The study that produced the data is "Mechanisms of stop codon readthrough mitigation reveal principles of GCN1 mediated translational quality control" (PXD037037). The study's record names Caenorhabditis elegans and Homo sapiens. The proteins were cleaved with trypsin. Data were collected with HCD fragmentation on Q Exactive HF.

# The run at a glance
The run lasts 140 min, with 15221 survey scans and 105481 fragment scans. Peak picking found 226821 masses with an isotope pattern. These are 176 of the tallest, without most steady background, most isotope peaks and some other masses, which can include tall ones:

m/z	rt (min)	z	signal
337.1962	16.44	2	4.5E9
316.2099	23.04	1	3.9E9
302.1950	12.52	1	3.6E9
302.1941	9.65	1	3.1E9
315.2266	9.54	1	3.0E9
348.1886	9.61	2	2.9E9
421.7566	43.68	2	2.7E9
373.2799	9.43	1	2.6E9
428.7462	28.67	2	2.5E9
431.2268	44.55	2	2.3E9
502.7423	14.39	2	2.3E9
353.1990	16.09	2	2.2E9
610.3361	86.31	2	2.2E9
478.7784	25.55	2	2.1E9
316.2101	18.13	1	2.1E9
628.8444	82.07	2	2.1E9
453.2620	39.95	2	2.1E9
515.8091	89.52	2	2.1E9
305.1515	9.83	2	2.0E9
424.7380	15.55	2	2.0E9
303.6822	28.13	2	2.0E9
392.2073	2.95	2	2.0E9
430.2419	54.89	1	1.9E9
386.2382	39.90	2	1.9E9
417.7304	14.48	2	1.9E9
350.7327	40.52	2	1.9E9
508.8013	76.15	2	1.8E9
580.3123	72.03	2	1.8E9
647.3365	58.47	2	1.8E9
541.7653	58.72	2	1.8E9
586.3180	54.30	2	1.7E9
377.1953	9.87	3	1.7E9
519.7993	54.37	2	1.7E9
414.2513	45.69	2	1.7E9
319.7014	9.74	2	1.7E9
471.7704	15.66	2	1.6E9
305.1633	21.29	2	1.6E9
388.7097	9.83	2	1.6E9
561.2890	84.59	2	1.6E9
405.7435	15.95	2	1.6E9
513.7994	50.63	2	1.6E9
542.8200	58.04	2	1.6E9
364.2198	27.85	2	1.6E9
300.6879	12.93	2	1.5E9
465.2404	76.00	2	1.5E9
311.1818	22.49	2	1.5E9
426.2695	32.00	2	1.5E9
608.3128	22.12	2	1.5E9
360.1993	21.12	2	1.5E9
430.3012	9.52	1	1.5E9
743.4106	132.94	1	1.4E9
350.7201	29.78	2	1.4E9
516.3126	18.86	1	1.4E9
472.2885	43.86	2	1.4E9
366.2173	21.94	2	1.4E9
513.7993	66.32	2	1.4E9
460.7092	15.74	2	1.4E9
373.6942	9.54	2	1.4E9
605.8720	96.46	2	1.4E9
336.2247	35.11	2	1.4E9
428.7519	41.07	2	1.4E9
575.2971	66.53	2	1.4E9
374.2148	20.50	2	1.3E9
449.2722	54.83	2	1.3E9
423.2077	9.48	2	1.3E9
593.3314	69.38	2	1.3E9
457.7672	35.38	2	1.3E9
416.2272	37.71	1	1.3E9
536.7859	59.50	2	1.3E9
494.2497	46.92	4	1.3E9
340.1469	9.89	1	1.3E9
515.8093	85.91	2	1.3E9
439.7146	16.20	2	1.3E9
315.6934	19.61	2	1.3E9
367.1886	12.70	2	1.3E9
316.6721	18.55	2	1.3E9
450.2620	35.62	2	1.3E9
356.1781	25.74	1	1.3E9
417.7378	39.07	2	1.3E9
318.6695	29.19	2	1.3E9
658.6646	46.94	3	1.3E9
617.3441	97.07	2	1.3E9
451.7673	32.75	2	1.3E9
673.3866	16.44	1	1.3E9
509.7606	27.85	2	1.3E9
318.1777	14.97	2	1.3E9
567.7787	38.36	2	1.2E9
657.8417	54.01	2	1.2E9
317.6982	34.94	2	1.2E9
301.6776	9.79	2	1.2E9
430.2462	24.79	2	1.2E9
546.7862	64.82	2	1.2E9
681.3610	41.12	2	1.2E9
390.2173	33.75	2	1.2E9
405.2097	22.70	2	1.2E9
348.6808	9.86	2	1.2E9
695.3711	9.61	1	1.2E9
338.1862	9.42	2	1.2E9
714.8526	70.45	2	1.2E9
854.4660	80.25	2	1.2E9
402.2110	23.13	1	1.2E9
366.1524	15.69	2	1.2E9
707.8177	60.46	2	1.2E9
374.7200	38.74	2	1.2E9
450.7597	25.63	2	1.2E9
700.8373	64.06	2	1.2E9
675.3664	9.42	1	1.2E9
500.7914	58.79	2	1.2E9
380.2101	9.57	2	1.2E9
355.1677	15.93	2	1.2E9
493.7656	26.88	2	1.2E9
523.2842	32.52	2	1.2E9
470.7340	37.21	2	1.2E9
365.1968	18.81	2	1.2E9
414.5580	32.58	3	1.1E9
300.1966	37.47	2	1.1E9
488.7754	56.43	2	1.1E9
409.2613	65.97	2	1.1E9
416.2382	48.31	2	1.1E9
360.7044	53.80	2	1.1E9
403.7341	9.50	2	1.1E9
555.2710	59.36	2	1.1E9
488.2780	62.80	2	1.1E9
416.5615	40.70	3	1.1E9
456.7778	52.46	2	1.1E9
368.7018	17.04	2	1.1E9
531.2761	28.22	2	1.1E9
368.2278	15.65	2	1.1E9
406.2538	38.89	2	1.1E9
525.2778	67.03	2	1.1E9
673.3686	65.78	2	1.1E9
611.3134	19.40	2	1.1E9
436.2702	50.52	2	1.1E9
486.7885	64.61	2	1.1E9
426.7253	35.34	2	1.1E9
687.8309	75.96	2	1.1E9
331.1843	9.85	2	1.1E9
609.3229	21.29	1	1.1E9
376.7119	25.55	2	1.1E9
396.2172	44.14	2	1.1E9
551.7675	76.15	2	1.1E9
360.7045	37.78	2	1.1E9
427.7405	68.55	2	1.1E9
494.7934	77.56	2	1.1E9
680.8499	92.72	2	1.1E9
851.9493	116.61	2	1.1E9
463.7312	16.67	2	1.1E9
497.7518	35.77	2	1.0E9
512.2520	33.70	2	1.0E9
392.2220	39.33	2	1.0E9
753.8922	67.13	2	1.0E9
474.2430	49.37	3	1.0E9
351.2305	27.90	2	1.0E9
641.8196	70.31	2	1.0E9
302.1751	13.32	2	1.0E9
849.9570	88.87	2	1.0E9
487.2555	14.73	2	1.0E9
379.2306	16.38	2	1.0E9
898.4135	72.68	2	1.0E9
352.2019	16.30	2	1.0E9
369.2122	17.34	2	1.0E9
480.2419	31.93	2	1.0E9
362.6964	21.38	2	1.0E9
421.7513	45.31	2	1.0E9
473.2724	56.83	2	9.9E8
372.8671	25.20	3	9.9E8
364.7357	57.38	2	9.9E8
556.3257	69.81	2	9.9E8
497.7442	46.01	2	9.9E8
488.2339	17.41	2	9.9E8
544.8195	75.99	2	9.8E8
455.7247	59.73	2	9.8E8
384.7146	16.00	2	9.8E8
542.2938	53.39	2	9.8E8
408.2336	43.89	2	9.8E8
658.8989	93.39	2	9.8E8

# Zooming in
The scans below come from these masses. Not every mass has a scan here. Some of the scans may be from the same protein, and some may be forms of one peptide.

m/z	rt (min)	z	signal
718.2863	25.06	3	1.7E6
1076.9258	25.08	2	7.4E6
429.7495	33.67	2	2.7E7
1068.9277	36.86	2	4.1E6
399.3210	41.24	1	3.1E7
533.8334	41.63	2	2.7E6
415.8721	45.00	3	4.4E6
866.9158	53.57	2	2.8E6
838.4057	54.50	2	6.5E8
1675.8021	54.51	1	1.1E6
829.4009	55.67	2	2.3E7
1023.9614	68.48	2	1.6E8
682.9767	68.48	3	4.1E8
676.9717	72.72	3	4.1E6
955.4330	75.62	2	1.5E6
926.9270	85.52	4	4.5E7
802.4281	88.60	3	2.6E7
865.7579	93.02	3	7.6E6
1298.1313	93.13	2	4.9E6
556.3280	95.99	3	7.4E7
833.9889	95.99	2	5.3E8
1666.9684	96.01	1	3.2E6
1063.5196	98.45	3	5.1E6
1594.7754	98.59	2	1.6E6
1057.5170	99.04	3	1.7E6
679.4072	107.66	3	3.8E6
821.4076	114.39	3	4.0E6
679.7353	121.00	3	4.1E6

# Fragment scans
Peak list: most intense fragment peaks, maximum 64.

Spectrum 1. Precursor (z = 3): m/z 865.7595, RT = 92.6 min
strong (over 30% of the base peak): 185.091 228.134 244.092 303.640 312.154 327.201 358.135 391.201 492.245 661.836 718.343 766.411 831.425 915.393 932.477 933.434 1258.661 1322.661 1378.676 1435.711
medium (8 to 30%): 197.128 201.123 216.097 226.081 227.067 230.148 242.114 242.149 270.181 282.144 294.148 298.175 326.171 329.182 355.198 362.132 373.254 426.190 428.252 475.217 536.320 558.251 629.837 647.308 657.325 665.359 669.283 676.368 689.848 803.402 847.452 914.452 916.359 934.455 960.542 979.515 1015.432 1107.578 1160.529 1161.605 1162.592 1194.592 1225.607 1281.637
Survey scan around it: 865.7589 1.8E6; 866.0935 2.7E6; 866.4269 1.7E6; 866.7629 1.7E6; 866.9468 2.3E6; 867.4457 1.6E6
Proposed sequence: NENPVDYTVQIPPSTTYAITPM(ox)K, 0.90
Source protein: Interleukin enhancer-binding factor 3 (ILF3, Q12906, Homo sapiens)
Interpreted peaks: [(294.148, "y2"), (391.201, "y3"), (492.245, "y4"), (676.368, "y6"), (1225.607, "y11"), (1322.661, "y12"), (661.836, "y12^2"), (244.092, "b2"), (358.135, "b3"), (669.283, "b6"), (1160.529, "b10"), (230.148, "y2-CH4SO"), (327.201, "y3-CH4SO"), (428.252, "y4-CH4SO"), (475.217, "y4-NH3"), (1161.605, "y11-CH4SO"), (1258.661, "y12-CH4SO"), (629.837, "y12-CH4SO^2"), (226.081, "b2-H2O"), (227.067, "b2-NH3"), (916.359, "b8-NH3"), (1015.432, "b9-NH3"), (216.097, "a2"), (282.144, "int(PPS)"), (312.154, "int(PVD)"), (329.182, "int(TVQ)")]

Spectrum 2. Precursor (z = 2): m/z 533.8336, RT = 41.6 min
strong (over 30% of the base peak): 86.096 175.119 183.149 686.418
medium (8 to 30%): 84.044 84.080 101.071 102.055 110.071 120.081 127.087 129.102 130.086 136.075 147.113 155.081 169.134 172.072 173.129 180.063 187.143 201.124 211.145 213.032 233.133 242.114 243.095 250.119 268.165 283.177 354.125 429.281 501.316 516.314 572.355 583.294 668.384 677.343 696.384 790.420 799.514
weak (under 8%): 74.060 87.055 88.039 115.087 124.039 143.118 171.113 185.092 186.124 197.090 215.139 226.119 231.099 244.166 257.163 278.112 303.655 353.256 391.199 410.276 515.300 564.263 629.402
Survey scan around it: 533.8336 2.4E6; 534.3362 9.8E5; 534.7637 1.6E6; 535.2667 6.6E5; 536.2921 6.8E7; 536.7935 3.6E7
Proposed sequence: IGPLGLSPK(cam)K, 0.75
Source protein: Large ribosomal subunit protein uL11 (RPL12, P30050, Homo sapiens), if the peptide is right
Interpreted peaks: [(147.113, "y1"), (429.281, "y3"), (516.314, "y4"), (629.402, "y5"), (686.418, "y6"), (799.514, "y7"), (171.113, "b2"), (268.165, "b3"), (129.102, "y1-H2O"), (130.086, "y1-NH3"), (143.118, "a2"), (84.080, "imm K-NH3"), (86.096, "imm L/I")]

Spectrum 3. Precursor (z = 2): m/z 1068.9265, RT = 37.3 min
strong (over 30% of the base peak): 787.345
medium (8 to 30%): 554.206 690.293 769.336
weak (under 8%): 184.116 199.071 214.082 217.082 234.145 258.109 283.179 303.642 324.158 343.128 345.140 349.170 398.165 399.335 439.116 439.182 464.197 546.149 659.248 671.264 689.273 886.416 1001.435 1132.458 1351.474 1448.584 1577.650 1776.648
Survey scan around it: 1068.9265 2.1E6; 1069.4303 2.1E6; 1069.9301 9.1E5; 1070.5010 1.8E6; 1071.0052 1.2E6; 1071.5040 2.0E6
Proposed sequence: GSSEQAESDNMDVPPEDDSK, 0.90
Source protein: Interleukin enhancer-binding factor 3 (ILF3, Q12906, Homo sapiens)
Interpreted peaks: [(234.145, "y2"), (349.170, "y3"), (464.197, "y4"), (690.293, "y6"), (787.345, "y7"), (886.416, "y8"), (1001.435, "y9"), (1448.584, "y13"), (689.273, "b7"), (769.336, "y7-H2O"), (214.082, "b3-H2O"), (343.128, "b4-H2O"), (671.264, "b7-H2O"), (199.071, "int(SE-H2O)"), (217.082, "int(SE)"), (258.109, "int(EQ)"), (324.158, "int(PPE)"), (345.140, "int(SEQ)"), (439.182, "int(PPED)"), (554.206, "int(PPEDD)")]

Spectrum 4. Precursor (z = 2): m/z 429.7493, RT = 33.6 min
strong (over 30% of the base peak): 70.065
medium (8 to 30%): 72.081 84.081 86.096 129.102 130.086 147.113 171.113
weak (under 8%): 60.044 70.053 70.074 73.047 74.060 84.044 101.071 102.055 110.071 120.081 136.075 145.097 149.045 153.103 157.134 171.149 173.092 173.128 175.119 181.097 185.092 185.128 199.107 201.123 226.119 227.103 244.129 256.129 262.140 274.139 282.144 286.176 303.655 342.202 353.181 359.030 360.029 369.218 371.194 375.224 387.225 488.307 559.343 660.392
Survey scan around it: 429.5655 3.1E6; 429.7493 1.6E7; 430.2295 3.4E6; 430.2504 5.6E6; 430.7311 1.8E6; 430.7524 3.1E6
Proposed sequence: PTTALLDK, 0.99
Source protein: Interleukin enhancer-binding factor 3 (ILF3, Q12906, Homo sapiens)
Interpreted peaks: [(147.113, "y1"), (262.140, "y2"), (375.224, "y3"), (488.307, "y4"), (559.343, "y5"), (660.392, "y6"), (199.107, "b2"), (371.194, "b4"), (129.102, "y1-H2O"), (130.086, "y1-NH3"), (244.129, "y2-H2O"), (181.097, "b2-H2O"), (282.144, "b3-H2O"), (353.181, "b4-H2O"), (171.113, "a2"), (145.097, "int(TA-CO)"), (157.134, "int(AL-CO)"), (173.092, "int(TA)"), (185.128, "int(AL)"), (256.129, "int(TTA-H2O)"), (274.139, "int(TTA)"), (286.176, "int(TAL)"), (342.202, "int(LLD)"), (387.225, "int(TTAL)"), (70.065, "imm P"), (74.060, "imm T"), (84.081, "imm K-NH3"), (86.096, "imm L/I")]

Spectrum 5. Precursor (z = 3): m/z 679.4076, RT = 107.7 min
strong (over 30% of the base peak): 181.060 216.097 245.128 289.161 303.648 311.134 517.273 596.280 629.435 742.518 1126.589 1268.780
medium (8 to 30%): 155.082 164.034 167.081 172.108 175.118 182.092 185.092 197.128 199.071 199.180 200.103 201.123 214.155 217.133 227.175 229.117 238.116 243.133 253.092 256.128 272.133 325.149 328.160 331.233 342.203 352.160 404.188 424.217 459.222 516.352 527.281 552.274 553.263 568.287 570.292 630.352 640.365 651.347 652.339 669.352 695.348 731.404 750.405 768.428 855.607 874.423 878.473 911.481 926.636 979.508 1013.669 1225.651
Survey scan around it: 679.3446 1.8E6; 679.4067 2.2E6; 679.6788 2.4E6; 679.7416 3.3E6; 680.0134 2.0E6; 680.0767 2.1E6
Proposed sequence: QAQIEVVPSASALIIK(cam)ALK, 0.90
Source protein: Large ribosomal subunit protein uL11 (RPL12, P30050, Homo sapiens)
Interpreted peaks: [(331.233, "y3"), (516.352, "y4"), (629.435, "y5"), (742.518, "y6"), (855.607, "y7"), (926.636, "y8"), (1013.669, "y9"), (1268.780, "y12"), (200.103, "b2"), (328.160, "b3"), (570.292, "b5"), (669.352, "b6"), (768.428, "b7"), (182.092, "b2-H2O"), (311.134, "b3-NH3"), (424.217, "b4-NH3"), (552.274, "b5-H2O"), (553.263, "b5-NH3"), (651.347, "b6-H2O"), (652.339, "b6-NH3"), (750.405, "b7-H2O"), (172.108, "a2"), (238.116, "int(PSA-H2O)"), (256.128, "int(PSA)"), (342.203, "int(IEV)"), (527.281, "int(PSASAL)")]

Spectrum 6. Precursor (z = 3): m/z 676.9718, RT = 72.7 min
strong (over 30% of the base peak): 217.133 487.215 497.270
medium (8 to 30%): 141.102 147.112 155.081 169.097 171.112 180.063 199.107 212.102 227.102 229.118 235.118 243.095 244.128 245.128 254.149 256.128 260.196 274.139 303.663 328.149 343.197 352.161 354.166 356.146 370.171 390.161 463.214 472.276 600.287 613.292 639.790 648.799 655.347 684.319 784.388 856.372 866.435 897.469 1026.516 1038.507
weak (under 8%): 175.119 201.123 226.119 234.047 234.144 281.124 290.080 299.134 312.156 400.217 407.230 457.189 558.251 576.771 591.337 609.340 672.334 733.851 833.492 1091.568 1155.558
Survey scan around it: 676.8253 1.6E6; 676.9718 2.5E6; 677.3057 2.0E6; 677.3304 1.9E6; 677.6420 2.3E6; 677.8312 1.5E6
Proposed sequence: HPHDIID(-h2o)DINSGAVEC(cam)PAS, 0.45 / HPHDIIDD(-h2o)INSGAVEC(cam)PAS, 0.40
The peaks do not settle the modification site.
Source protein: Large ribosomal subunit protein uL11 (RPL12, P30050, Homo sapiens)
Interpreted peaks for the first candidate: [(274.139, "y3"), (235.118, "b2"), (600.287, "b5"), (463.214, "b8^2"), (1038.507, "b9"), (576.771, "b10^2"), (648.799, "b12^2"), (684.319, "b13^2"), (733.851, "b14^2"), (256.128, "y3-H2O"), (354.166, "b3-H2O"), (639.790, "b12-H2O^2")]

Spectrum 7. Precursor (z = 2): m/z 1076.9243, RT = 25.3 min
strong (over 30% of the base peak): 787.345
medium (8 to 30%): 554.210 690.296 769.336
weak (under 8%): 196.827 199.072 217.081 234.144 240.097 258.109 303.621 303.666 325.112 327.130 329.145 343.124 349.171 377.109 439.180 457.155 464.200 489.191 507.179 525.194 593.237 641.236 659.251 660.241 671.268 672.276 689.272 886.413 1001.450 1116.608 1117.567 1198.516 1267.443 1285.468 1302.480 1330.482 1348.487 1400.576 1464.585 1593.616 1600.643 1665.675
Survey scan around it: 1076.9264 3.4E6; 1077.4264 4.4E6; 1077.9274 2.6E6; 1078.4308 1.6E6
Compared with scan 3, this peptide measures about 16.00 Da heavier. The peaks in common include that scan's b7, y2, y3, y4, y6, y7, y8 and y9. Shifted by that mass: scan 3's y13 to 1464.585.
Proposed sequence: GSSEQAESDNM(ox)DVPPEDDSK, 0.99
Source protein: Interleukin enhancer-binding factor 3 (ILF3, Q12906, Homo sapiens)
Interpreted peaks: [(234.144, "y2"), (349.171, "y3"), (464.200, "y4"), (593.237, "y5"), (690.296, "y6"), (787.345, "y7"), (886.413, "y8"), (1001.450, "y9"), (1464.585, "y13"), (1593.616, "y14"), (489.191, "b5"), (689.272, "b7"), (1267.443, "b12"), (672.276, "y6-H2O"), (769.336, "y7-H2O"), (1198.516, "y11-CH4SO"), (1400.576, "y13-CH4SO"), (343.124, "b4-H2O"), (671.268, "b7-H2O"), (1348.487, "b13-H2O"), (199.072, "int(SE-H2O)"), (217.081, "int(SE)"), (240.097, "int(EQ-H2O)"), (258.109, "int(EQ)"), (329.145, "int(EQA)"), (377.109, "int(DNM(ox))"), (439.180, "int(PPED)"), (457.155, "int(PEDD)"), (554.210, "int(PPEDD)"), (641.236, "int(PPEDDS)")]

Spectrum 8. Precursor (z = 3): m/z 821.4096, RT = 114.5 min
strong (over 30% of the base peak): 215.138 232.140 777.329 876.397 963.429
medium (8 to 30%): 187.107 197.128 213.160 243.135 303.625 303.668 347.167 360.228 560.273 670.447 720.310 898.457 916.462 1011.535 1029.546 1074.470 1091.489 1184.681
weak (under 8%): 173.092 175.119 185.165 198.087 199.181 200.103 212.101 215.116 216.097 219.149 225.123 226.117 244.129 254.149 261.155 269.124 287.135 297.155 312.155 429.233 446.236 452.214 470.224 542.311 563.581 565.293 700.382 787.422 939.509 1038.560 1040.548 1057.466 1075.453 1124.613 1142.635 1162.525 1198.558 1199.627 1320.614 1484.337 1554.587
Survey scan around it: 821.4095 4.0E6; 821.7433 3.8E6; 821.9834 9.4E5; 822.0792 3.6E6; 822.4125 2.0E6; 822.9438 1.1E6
Proposed sequence: ELSGTIK(cm)EILGTAQSVGC(cam)NVDGR, 0.70
Source protein: Large ribosomal subunit protein uL11 (RPL12, P30050, Homo sapiens), if the peptide is right
Interpreted peaks: [(175.119, "y1"), (232.140, "y2"), (347.167, "y3"), (446.236, "y4"), (560.273, "y5"), (720.310, "y6"), (777.329, "y7"), (876.397, "y8"), (963.429, "y9"), (1091.489, "y10"), (1162.525, "y11"), (243.135, "b2"), (787.422, "b7"), (916.462, "b8"), (1029.546, "b9"), (1142.635, "b10"), (215.116, "y2-NH3"), (1074.470, "y10-NH3"), (225.123, "b2-H2O"), (312.155, "b3-H2O"), (470.224, "b5-H2O"), (898.457, "b8-H2O"), (1011.535, "b9-H2O"), (1124.613, "b10-H2O"), (215.138, "a2"), (173.092, "int(TA)"), (187.107, "int(SV)"), (198.087, "int(QS-H2O)"), (200.103, "int(AQ)"), (216.097, "int(QS)"), (226.117, "int(SVG-H2O)"), (244.129, "int(SVG)"), (269.124, "int(AQS-H2O)"), (287.135, "int(AQS)"), (429.233, "int(IK(cm)E)")]

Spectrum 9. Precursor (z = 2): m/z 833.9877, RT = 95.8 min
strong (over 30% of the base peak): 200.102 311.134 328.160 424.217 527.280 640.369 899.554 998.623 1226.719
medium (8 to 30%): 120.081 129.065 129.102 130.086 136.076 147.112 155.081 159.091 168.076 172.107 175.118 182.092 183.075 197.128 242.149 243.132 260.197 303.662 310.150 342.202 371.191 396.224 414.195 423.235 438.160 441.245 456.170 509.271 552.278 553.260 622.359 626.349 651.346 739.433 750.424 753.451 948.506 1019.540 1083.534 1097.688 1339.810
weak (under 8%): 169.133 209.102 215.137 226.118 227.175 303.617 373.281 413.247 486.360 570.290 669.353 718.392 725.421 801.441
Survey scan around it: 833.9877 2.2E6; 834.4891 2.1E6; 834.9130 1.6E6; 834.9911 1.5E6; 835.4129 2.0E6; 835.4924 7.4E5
Compared with scan 5, this peptide measures about 369.24 Da lighter. Recurring here: scan 5's b2, b3, b5 and b6. Moved by the same mass: scan 5's y4 to 147.112 (y1 here), y5 to 260.197 (y2 here), y6 to 373.281 (y3 here), y7 to 486.360 (y4 here), y12 to 899.554 (y9 here).
Proposed sequence: QAQIEVVPSASALIIK, 0.99
Source protein: Large ribosomal subunit protein uL11 (RPL12, P30050, Homo sapiens)
Interpreted peaks: [(147.112, "y1"), (260.197, "y2"), (373.281, "y3"), (486.360, "y4"), (899.554, "y9"), (998.623, "y10"), (1097.688, "y11"), (1226.719, "y12"), (1339.810, "y13"), (200.102, "b2"), (328.160, "b3"), (441.245, "b4"), (570.290, "b5"), (669.353, "b6"), (129.102, "y1-H2O"), (130.086, "y1-NH3"), (182.092, "b2-H2O"), (183.075, "b2-NH3"), (310.150, "b3-H2O"), (311.134, "b3-NH3"), (423.235, "b4-H2O"), (424.217, "b4-NH3"), (552.278, "b5-H2O"), (553.260, "b5-NH3"), (651.346, "b6-H2O"), (750.424, "b7-H2O"), (172.107, "a2"), (413.247, "a4"), (169.133, "int(VP-CO)"), (197.128, "int(VP)"), (215.137, "int(IE-CO)"), (227.175, "int(LI)"), (242.149, "int(QI)"), (243.132, "int(IE)"), (342.202, "int(IEV)"), (371.191, "int(QIE)"), (414.195, "int(PSASA)"), (527.280, "int(PSASAL)")]

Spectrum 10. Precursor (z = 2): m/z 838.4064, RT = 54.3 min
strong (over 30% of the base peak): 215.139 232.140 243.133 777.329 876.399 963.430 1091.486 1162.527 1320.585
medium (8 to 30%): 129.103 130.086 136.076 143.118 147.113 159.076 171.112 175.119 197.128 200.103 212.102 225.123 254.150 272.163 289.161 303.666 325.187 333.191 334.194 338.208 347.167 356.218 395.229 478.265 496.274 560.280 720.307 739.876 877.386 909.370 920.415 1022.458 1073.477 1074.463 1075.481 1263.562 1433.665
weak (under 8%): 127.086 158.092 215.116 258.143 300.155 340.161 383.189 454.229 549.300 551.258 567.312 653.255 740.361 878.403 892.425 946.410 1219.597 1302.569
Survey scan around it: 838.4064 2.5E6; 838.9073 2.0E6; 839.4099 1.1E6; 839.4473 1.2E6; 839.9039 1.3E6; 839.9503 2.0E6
Proposed sequence: EILGTAQSVGC(cam)NVDGR, 0.99
Source protein: Large ribosomal subunit protein uL11 (RPL12, P30050, Homo sapiens)
Interpreted peaks: [(175.119, "y1"), (232.140, "y2"), (347.167, "y3"), (560.280, "y5"), (720.307, "y6"), (777.329, "y7"), (876.399, "y8"), (963.430, "y9"), (1091.486, "y10"), (1162.527, "y11"), (1263.562, "y12"), (1320.585, "y13"), (1433.665, "y14"), (243.133, "b2"), (356.218, "b3"), (158.092, "y1-NH3"), (215.116, "y2-NH3"), (946.410, "y9-NH3"), (1073.477, "y10-H2O"), (1074.463, "y10-NH3"), (1302.569, "y13-H2O"), (225.123, "b2-H2O"), (338.208, "b3-H2O"), (395.229, "b4-H2O"), (496.274, "b5-H2O"), (567.312, "b6-H2O"), (215.139, "a2"), (143.118, "int(LG-CO)"), (159.076, "int(GT)"), (171.112, "int(LG)"), (200.103, "int(AQ)")]

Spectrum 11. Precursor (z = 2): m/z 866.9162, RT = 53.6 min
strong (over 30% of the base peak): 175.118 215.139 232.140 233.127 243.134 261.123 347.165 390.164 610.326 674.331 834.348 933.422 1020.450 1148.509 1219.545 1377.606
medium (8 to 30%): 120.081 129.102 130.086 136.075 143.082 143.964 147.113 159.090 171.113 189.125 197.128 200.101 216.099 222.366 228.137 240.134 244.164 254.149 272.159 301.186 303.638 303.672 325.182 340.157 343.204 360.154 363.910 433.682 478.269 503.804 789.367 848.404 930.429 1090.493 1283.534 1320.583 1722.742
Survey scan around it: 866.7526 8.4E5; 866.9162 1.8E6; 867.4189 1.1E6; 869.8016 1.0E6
Proposed sequence: EILGTAQSVGC(cam)NVD(cam)GR, 0.35
Source protein: Large ribosomal subunit protein uL11 (RPL12, P30050, Homo sapiens), if the peptide is right
Interpreted peaks: [(175.118, "y1"), (232.140, "y2"), (834.348, "y7"), (933.422, "y8"), (1020.450, "y9"), (1148.509, "y10"), (1219.545, "y11"), (1320.583, "y12"), (1377.606, "y13"), (243.134, "b2"), (215.139, "a2"), (171.113, "int(LG)"), (200.101, "int(AQ)"), (216.099, "int(QS)"), (254.149, "int(LGT-H2O)"), (272.159, "int(LGT)")]

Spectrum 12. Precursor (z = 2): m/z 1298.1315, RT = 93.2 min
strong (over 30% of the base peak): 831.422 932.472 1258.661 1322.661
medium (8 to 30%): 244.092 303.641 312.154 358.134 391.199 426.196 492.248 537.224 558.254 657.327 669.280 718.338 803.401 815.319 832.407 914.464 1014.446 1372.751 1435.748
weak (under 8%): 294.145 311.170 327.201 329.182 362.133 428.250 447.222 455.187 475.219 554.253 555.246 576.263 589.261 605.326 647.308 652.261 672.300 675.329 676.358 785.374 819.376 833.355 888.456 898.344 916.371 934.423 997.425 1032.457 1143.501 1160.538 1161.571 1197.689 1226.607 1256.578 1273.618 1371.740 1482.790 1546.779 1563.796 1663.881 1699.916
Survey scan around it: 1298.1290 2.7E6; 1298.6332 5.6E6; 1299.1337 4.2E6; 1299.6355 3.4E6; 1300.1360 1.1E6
Same neutral mass as scan 1, at another charge. Shared peaks include that scan's b2, b3, b6, y2, y3, y4, y6 and y12.
Proposed sequence: NENPVDYTVQIPPSTTYAITPM(ox)K, 0.99
Source protein: Interleukin enhancer-binding factor 3 (ILF3, Q12906, Homo sapiens)
Interpreted peaks: [(294.145, "y2"), (391.199, "y3"), (492.248, "y4"), (605.326, "y5"), (676.358, "y6"), (1322.661, "y12"), (1435.748, "y13"), (1563.796, "y14"), (244.092, "b2"), (358.134, "b3"), (455.187, "b4"), (554.253, "b5"), (669.280, "b6"), (1032.457, "b9"), (1273.618, "b11"), (327.201, "y3-CH4SO"), (428.250, "y4-CH4SO"), (475.219, "y4-NH3"), (1258.661, "y12-CH4SO"), (1371.740, "y13-CH4SO"), (1546.779, "y14-NH3"), (1699.916, "y16-CH4SO"), (537.224, "b5-NH3"), (652.261, "b6-NH3"), (815.319, "b7-NH3"), (916.371, "b8-NH3"), (1014.446, "b9-H2O"), (1143.501, "b10-NH3"), (1256.578, "b11-NH3"), (311.170, "int(NPV)"), (312.154, "int(PVD)"), (329.182, "int(TVQ)"), (426.196, "int(NPVD)"), (576.263, "int(PVDYT)"), (675.329, "int(PVDYTV)"), (1372.751, "y13-CH4SO M+1")]

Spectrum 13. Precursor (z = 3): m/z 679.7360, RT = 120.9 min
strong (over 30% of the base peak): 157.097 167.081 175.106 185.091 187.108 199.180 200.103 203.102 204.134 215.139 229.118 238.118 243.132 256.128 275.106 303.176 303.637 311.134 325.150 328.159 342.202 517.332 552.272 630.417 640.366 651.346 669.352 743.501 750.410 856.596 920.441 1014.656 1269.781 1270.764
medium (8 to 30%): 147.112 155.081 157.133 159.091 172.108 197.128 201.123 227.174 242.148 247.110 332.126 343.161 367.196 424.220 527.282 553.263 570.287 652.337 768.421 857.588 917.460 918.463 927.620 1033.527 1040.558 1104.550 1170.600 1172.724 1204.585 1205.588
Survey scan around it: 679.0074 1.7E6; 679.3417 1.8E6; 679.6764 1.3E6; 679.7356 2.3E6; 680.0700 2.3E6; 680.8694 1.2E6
Compared with scan 5, the neutral mass is about 0.99 Da heavier. Recurring here: scan 5's b2, b3, b5, b6 and b7. Shifted by that mass: that scan's y4 to 517.332, y5 to 630.417, y6 to 743.501, y8 to 927.620, y9 to 1014.656.
Proposed sequence: QAQIEVVPSASALIIK(cm)ALK, 0.70
Source protein: Large ribosomal subunit protein uL11 (RPL12, P30050, Homo sapiens), if the peptide is right
Interpreted peaks: [(147.112, "y1"), (517.332, "y4"), (630.417, "y5"), (743.501, "y6"), (927.620, "y8"), (1014.656, "y9"), (1172.724, "y11"), (1269.781, "y12"), (200.103, "b2"), (328.159, "b3"), (570.287, "b5"), (669.352, "b6"), (768.421, "b7"), (311.134, "b3-NH3"), (424.220, "b4-NH3"), (552.272, "b5-H2O"), (553.263, "b5-NH3"), (651.346, "b6-H2O"), (750.410, "b7-H2O"), (172.108, "a2"), (238.118, "int(PSA-H2O)"), (256.128, "int(PSA)"), (342.202, "int(IEV)"), (343.161, "int(PSAS)"), (527.282, "int(PSASAL)")]

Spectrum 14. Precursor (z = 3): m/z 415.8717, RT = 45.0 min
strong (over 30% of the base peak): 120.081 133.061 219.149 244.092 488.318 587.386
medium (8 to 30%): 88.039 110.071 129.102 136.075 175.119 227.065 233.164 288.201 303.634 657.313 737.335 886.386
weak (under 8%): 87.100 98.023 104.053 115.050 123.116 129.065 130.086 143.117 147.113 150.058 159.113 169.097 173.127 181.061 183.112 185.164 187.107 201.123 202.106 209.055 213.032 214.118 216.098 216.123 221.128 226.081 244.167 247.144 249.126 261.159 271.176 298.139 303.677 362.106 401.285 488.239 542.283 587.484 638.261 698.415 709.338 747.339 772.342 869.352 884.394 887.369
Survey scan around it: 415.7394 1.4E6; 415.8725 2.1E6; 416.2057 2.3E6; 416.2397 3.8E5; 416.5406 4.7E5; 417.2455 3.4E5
Proposed sequence: IFVNDDRHVM, 0.95
Source protein: Interleukin enhancer-binding factor 3 (ILF3, Q12906, Homo sapiens)
Interpreted peaks: [(150.058, "y1"), (249.126, "y2"), (542.283, "y4"), (657.313, "y5"), (772.342, "y6"), (886.386, "y7"), (261.159, "b2"), (869.352, "y7-NH3"), (233.164, "a2"), (88.039, "imm D"), (104.053, "imm M"), (110.071, "imm H"), (120.081, "imm F")]

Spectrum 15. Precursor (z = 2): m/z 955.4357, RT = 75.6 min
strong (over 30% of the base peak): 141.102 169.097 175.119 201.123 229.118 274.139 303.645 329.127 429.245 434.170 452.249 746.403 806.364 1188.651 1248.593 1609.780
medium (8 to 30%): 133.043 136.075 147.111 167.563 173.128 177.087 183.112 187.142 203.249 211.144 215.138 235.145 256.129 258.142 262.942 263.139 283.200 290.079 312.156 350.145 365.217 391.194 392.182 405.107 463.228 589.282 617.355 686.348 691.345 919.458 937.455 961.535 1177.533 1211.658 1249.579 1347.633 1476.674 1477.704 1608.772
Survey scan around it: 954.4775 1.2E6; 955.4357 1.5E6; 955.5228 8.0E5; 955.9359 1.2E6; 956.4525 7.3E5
Proposed sequence: PHDIIDDINSGAVEC(cam)PAS, 0.99
Source protein: Large ribosomal subunit protein uL11 (RPL12, P30050, Homo sapiens)
Interpreted peaks: [(177.087, "y2"), (274.139, "y3"), (434.170, "y4"), (350.145, "b3"), (463.228, "b4"), (691.345, "b6"), (806.364, "b7"), (919.458, "b8"), (1177.533, "b11"), (589.282, "b11^2"), (1248.593, "b12"), (1347.633, "b13"), (1476.674, "b14"), (256.129, "y3-H2O"), (329.127, "int(C(cam)PA)"), (133.043, "imm C(cam)")]

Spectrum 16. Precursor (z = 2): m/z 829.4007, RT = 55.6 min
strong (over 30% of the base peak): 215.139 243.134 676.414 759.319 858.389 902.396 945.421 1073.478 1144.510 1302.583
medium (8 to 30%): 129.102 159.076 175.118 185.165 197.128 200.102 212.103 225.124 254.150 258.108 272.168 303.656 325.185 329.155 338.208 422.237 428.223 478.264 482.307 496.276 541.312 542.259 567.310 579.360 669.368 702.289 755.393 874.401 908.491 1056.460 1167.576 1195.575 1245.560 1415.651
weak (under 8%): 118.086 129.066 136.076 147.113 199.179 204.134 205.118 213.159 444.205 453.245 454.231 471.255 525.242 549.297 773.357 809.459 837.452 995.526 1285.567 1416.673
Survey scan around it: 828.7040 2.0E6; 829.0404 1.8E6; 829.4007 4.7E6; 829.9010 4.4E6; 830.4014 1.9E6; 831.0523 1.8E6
Relative to scan 10, this peptide measures about 18.01 Da lighter. Shared peaks include that scan's b2 and y1. Moved by the same mass: that scan's y3 to 329.155, y5 to 542.259, y6 to 702.289, y7 to 759.319, y8 to 858.389.
Proposed sequence: EILGTAQSVGC(cam)NVD(-h2o)GR, 0.85
Source protein: Large ribosomal subunit protein uL11 (RPL12, P30050, Homo sapiens)
Interpreted peaks: [(175.118, "y1"), (329.155, "y3"), (428.223, "y4"), (542.259, "y5"), (702.289, "y6"), (759.319, "y7"), (858.389, "y8"), (945.421, "y9"), (1073.478, "y10"), (1144.510, "y11"), (1245.560, "y12"), (1302.583, "y13"), (1415.651, "y14"), (243.134, "b2"), (525.242, "y5-NH3"), (1056.460, "y10-NH3"), (1285.567, "y13-NH3"), (225.124, "b2-H2O"), (338.208, "b3-H2O"), (496.276, "b5-H2O"), (567.310, "b6-H2O"), (215.139, "a2"), (159.076, "int(GT)"), (200.102, "int(AQ)")]

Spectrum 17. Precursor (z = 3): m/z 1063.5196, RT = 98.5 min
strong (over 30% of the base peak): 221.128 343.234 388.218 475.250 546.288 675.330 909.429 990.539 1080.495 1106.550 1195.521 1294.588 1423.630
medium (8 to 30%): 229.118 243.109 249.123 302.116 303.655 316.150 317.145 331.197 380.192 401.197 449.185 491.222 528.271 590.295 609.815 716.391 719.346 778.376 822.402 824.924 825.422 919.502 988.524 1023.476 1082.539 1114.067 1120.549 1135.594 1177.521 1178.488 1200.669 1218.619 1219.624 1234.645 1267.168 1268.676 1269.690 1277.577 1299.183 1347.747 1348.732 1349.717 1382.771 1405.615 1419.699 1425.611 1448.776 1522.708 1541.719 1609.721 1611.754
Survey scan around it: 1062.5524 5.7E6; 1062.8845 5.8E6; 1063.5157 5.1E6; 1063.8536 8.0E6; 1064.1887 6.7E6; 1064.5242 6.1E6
Proposed sequence: LVSQTGPVHAPIFTMSVEVDGNSFEASGPSK, 0.99
Source protein: Interleukin enhancer-binding factor 3 (ILF3, Q12906, Homo sapiens)
Interpreted peaks: [(331.197, "y3"), (388.218, "y4"), (475.250, "y5"), (546.288, "y6"), (675.330, "y7"), (822.402, "y8"), (909.429, "y9"), (1023.476, "y10"), (1080.495, "y11"), (1195.521, "y12"), (1294.588, "y13"), (1423.630, "y14"), (1522.708, "y15"), (1609.721, "y16"), (919.502, "b9"), (990.539, "b10"), (1200.669, "b12"), (1347.747, "b13"), (1448.776, "b14"), (528.271, "y6-H2O"), (1177.521, "y12-H2O"), (1178.488, "y12-NH3"), (1405.615, "y14-H2O"), (716.391, "b14-NH3^2"), (824.924, "b16-H2O^2"), (825.422, "b16-NH3^2"), (988.524, "b19-H2O^2"), (221.128, "int(FT-CO)"), (229.118, "int(VE)"), (249.123, "int(FT)"), (316.150, "int(SVE)"), (317.145, "int(SQT)")]

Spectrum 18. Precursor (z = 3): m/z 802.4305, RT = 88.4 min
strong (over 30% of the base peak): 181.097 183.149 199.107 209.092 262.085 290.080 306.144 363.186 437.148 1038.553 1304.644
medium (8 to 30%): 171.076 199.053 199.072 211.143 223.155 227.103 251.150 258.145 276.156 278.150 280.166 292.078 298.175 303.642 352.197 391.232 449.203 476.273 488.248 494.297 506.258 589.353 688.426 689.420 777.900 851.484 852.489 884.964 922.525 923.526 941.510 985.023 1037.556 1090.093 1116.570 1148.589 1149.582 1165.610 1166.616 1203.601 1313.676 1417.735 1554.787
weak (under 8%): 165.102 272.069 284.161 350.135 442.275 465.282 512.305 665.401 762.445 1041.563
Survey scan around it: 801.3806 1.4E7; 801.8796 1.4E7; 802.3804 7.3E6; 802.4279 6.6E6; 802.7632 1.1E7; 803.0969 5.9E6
Proposed sequence: EPPLSLTIHLTSPVVREEMEK, 0.99
Source protein: Interleukin enhancer-binding factor 3 (ILF3, Q12906, Homo sapiens)
Interpreted peaks: [(276.156, "y2"), (1116.570, "y9"), (1203.601, "y10"), (1304.644, "y11"), (1417.735, "y12"), (1554.787, "y13"), (777.900, "y13^2"), (884.964, "y15^2"), (941.510, "y16^2"), (985.023, "y17^2"), (1041.563, "y18^2"), (1090.093, "y19^2"), (227.103, "b2"), (851.484, "b8"), (258.145, "y2-H2O"), (209.092, "b2-H2O"), (306.144, "b3-H2O"), (506.258, "b5-H2O"), (199.107, "a2"), (280.166, "int(PLS-H2O)"), (284.161, "int(SPV)"), (298.175, "int(PLS)"), (352.197, "int(TIH)"), (465.282, "int(LTIH)"), (512.305, "int(PLSLT)")]

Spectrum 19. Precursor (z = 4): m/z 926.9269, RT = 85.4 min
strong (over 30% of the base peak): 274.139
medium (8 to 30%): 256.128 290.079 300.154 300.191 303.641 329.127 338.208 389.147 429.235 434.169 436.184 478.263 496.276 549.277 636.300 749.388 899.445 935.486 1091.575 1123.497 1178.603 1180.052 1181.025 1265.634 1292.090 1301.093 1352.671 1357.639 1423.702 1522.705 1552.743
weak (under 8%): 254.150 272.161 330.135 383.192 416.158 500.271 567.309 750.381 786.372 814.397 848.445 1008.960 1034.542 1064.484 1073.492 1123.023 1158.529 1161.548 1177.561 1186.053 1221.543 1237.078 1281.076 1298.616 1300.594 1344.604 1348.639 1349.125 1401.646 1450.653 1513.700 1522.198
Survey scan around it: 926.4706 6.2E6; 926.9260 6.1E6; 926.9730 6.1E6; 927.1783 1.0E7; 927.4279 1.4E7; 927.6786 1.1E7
Proposed sequence: EILGTAQSVGC(cam)N(deam)VDGRHPHDIIDDINSGAVEC(cam)PAS, 0.30 / EILGTAQSVGC(cam)NVDGR(cit)HPHDIIDDINSGAVEC(cam)PAS, 0.15 / EILGTAQ(deam)SVGC(cam)NVDGRHPHDIIDDINSGAVEC(cam)PAS, 0.10
The peaks do not settle the modification site.
Source protein: Large ribosomal subunit protein uL11 (RPL12, P30050, Homo sapiens), if the peptide is right
Interpreted peaks for the first candidate: [(274.139, "y3"), (434.169, "y4"), (1064.484, "y30^3"), (1301.093, "b24^2"), (1357.639, "b25^2"), (1522.198, "b29^2"), (256.128, "y3-H2O"), (416.158, "y4-H2O"), (338.208, "b3-H2O"), (496.276, "b5-H2O"), (567.309, "b6-H2O"), (1177.561, "b22-NH3^2"), (1292.090, "b24-H2O^2"), (1348.639, "b25-H2O^2"), (1349.125, "b25-NH3^2"), (1513.700, "b29-NH3^2"), (254.150, "int(LGT-H2O)"), (272.161, "int(LGT)"), (300.154, "int(AVE)"), (329.127, "int(C(cam)PA)"), (389.147, "int(VEC(cam))"), (1522.705, "b29^2 M+1")]

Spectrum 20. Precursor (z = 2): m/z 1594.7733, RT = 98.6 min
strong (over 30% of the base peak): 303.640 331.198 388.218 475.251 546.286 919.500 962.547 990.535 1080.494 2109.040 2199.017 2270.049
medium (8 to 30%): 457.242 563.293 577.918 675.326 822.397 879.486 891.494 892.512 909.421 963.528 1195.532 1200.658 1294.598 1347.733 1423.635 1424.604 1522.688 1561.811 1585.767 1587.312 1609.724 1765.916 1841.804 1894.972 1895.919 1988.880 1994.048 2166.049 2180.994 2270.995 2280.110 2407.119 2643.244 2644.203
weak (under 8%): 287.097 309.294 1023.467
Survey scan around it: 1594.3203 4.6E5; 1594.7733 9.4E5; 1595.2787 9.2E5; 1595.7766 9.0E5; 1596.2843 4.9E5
The same neutral mass as scan 17, at another charge and at about the same time. The peaks in common include that scan's y9, y10, y11, y12, y13, y14, y15 and y16.
Proposed sequence: LVSQTGPVHAPIFTMSVEVDGNSFEASGPSK, 0.99
Source protein: Interleukin enhancer-binding factor 3 (ILF3, Q12906, Homo sapiens)
Interpreted peaks: [(331.198, "y3"), (388.218, "y4"), (475.251, "y5"), (546.286, "y6"), (675.326, "y7"), (822.397, "y8"), (909.421, "y9"), (1023.467, "y10"), (1080.494, "y11"), (1195.532, "y12"), (1294.598, "y13"), (1423.635, "y14"), (1522.688, "y15"), (1609.724, "y16"), (1841.804, "y18"), (1988.880, "y19"), (2199.017, "y21"), (2270.049, "y22"), (2407.119, "y23"), (919.500, "b9"), (990.535, "b10"), (1200.658, "b12"), (1347.733, "b13"), (1765.916, "b17"), (1894.972, "b18"), (1994.048, "b19"), (2109.040, "b20"), (2166.049, "b21"), (2280.110, "b22"), (2643.244, "b25"), (457.242, "y5-H2O"), (2180.994, "y21-H2O"), (1561.811, "b15-H2O"), (891.494, "a9"), (1585.767, "precursor-H2O^2"), (287.097, "int(DGN)")]

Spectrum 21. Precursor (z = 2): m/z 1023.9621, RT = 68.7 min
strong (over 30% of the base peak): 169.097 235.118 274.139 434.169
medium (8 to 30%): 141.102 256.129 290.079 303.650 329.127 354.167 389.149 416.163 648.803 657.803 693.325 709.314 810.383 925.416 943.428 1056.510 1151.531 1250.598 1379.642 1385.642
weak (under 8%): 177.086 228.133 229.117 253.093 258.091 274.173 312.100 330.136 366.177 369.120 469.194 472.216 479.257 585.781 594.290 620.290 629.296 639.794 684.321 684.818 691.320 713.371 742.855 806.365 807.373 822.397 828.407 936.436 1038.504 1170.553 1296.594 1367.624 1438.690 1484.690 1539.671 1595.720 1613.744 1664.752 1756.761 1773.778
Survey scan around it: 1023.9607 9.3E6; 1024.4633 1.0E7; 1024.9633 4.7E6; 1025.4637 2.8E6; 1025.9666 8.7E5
Relative to scan 15, the neutral mass is about 137.05 Da heavier. Recurring here: that scan's y2, y3 and y4. Shifted by that mass, divided by the ion's charge: that scan's b6 to 828.407 (b7 here), b7 to 943.428 (b8 here), b8 to 1056.510 (b9 here), b11^2 to 657.803 (b12^2 here), b12 to 1385.642 (b13 here).
Proposed sequence: HPHDIIDDINSGAVEC(cam)PAS, 0.99
Source protein: Large ribosomal subunit protein uL11 (RPL12, P30050, Homo sapiens)
Interpreted peaks: [(177.086, "y2"), (274.139, "y3"), (434.169, "y4"), (235.118, "b2"), (713.371, "b6"), (828.407, "b7"), (943.428, "b8"), (1056.510, "b9"), (1170.553, "b10"), (585.781, "b10^2"), (629.296, "b11^2"), (657.803, "b12^2"), (1385.642, "b13"), (693.325, "b13^2"), (1484.690, "b14"), (742.855, "b14^2"), (1613.744, "b15"), (807.373, "b15^2"), (1773.778, "b16"), (256.129, "y3-H2O"), (416.163, "y4-H2O"), (354.167, "b3-H2O"), (469.194, "b4-H2O"), (810.383, "b7-H2O"), (925.416, "b8-H2O"), (1038.504, "b9-H2O"), (620.290, "b11-H2O^2"), (1296.594, "b12-H2O"), (648.803, "b12-H2O^2"), (1367.624, "b13-H2O"), (684.321, "b13-H2O^2"), (684.818, "b13-NH3^2"), (1595.720, "b15-H2O"), (1756.761, "b16-NH3"), (141.102, "int(PA-CO)"), (169.097, "int(PA)"), (228.133, "int(IN)"), (229.117, "int(DI)"), (253.093, "int(HD)"), (258.091, "int(C(cam)P)"), (290.079, "int(EC(cam))"), (329.127, "int(C(cam)PA)"), (366.177, "int(HDI)"), (389.149, "int(VEC(cam))"), (479.257, "int(HDII)")]

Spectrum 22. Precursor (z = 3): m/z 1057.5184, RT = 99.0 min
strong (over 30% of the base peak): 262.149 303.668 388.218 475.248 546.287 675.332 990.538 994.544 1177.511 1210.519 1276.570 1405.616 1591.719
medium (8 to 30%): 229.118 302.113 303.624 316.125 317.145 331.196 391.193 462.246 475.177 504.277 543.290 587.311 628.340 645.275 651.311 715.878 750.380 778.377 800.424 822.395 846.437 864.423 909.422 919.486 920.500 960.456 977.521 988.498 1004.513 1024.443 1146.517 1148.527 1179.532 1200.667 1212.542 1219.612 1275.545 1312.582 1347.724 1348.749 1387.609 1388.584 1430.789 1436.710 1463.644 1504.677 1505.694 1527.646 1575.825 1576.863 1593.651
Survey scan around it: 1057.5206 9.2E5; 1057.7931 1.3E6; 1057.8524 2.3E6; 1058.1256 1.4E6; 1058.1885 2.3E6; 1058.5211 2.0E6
Compared with scan 20, this peptide measures about 18.00 Da lighter. Recurring here: scan 20's b13, y3, y4, y5, y6, y7, y8 and y9. Moved by the same mass: that scan's y12 to 1177.511, y14 to 1405.616, y15 to 1504.677, y16 to 1591.719.
Proposed sequence: LVSQTGPVHAPIFTMSVEVD(-h2o)GNSFEASGPSK, 0.85
Source protein: Interleukin enhancer-binding factor 3 (ILF3, Q12906, Homo sapiens)
Interpreted peaks: [(331.196, "y3"), (388.218, "y4"), (475.248, "y5"), (546.287, "y6"), (675.332, "y7"), (822.395, "y8"), (909.422, "y9"), (1177.511, "y12"), (1276.570, "y13"), (1405.616, "y14"), (1504.677, "y15"), (1591.719, "y16"), (919.486, "b9"), (990.538, "b10"), (1200.667, "b12"), (1347.724, "b13"), (1387.609, "y14-H2O"), (1388.584, "y14-NH3"), (1430.789, "b14-H2O"), (229.118, "int(VE)"), (317.145, "int(SQT)")]

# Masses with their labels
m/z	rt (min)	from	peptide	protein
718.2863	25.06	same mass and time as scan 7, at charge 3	GSSEQAESDNM(ox)DVPPEDDSK	ILF3
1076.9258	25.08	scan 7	GSSEQAESDNM(ox)DVPPEDDSK	ILF3
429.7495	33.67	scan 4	PTTALLDK	ILF3
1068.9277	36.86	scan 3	GSSEQAESDNMDVPPEDDSK	ILF3
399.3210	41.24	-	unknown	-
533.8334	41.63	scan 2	IGPLGLSPK(cam)K (uncertain)	RPL12, if the peptide is right
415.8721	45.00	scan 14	IFVNDDRHVM	ILF3
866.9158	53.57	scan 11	EILGTAQSVGC(cam)NVD(cam)GR (only a guess)	RPL12, if the peptide is right
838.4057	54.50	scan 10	EILGTAQSVGC(cam)NVDGR	RPL12
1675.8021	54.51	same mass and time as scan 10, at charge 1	EILGTAQSVGC(cam)NVDGR	RPL12
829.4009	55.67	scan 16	EILGTAQSVGC(cam)NVD(-h2o)GR	RPL12
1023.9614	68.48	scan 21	HPHDIIDDINSGAVEC(cam)PAS	RPL12
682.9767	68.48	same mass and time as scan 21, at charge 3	HPHDIIDDINSGAVEC(cam)PAS	RPL12
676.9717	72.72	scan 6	HPHDIID(-h2o)DINSGAVEC(cam)PAS (site uncertain)	RPL12
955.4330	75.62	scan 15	PHDIIDDINSGAVEC(cam)PAS	RPL12
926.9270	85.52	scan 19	EILGTAQSVGC(cam)N(deam)VDGRHPHDIIDDINSGAVEC(cam)PAS (only a guess)	RPL12, if the peptide is right
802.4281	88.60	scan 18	EPPLSLTIHLTSPVVREEMEK	ILF3
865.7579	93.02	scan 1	NENPVDYTVQIPPSTTYAITPM(ox)K	ILF3
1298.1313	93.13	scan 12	NENPVDYTVQIPPSTTYAITPM(ox)K	ILF3
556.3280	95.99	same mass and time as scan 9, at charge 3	QAQIEVVPSASALIIK	RPL12
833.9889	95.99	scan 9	QAQIEVVPSASALIIK	RPL12
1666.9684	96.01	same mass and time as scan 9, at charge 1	QAQIEVVPSASALIIK	RPL12
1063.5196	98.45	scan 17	LVSQTGPVHAPIFTMSVEVDGNSFEASGPSK	ILF3
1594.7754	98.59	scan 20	LVSQTGPVHAPIFTMSVEVDGNSFEASGPSK	ILF3
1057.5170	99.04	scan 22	LVSQTGPVHAPIFTMSVEVD(-h2o)GNSFEASGPSK	ILF3
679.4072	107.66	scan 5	QAQIEVVPSASALIIK(cam)ALK	RPL12
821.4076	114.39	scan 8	ELSGTIK(cm)EILGTAQSVGC(cam)NVDGR (uncertain)	RPL12, if the peptide is right
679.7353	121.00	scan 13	QAQIEVVPSASALIIK(cm)ALK (uncertain)	RPL12, if the peptide is right

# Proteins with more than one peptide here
- Scans 1, 3, 4, 7, 12, 14, 17, 18, 20 and 22: 6 peptides of Interleukin enhancer-binding factor 3 (ILF3, Q12906, Homo sapiens). These scans cover residues 6-15, 55-74, 120-127, 162-182, 349-371 and 420-450 of its 894 residues.
- Scans 5, 6, 9, 10, 15, 16 and 21: 5 peptides of Large ribosomal subunit protein uL11 (RPL12, P30050, Homo sapiens). These scans cover residues 68-86 and 131-165 of its 165 residues. Scans 2, 8, 11, 13 and 19 may belong here too.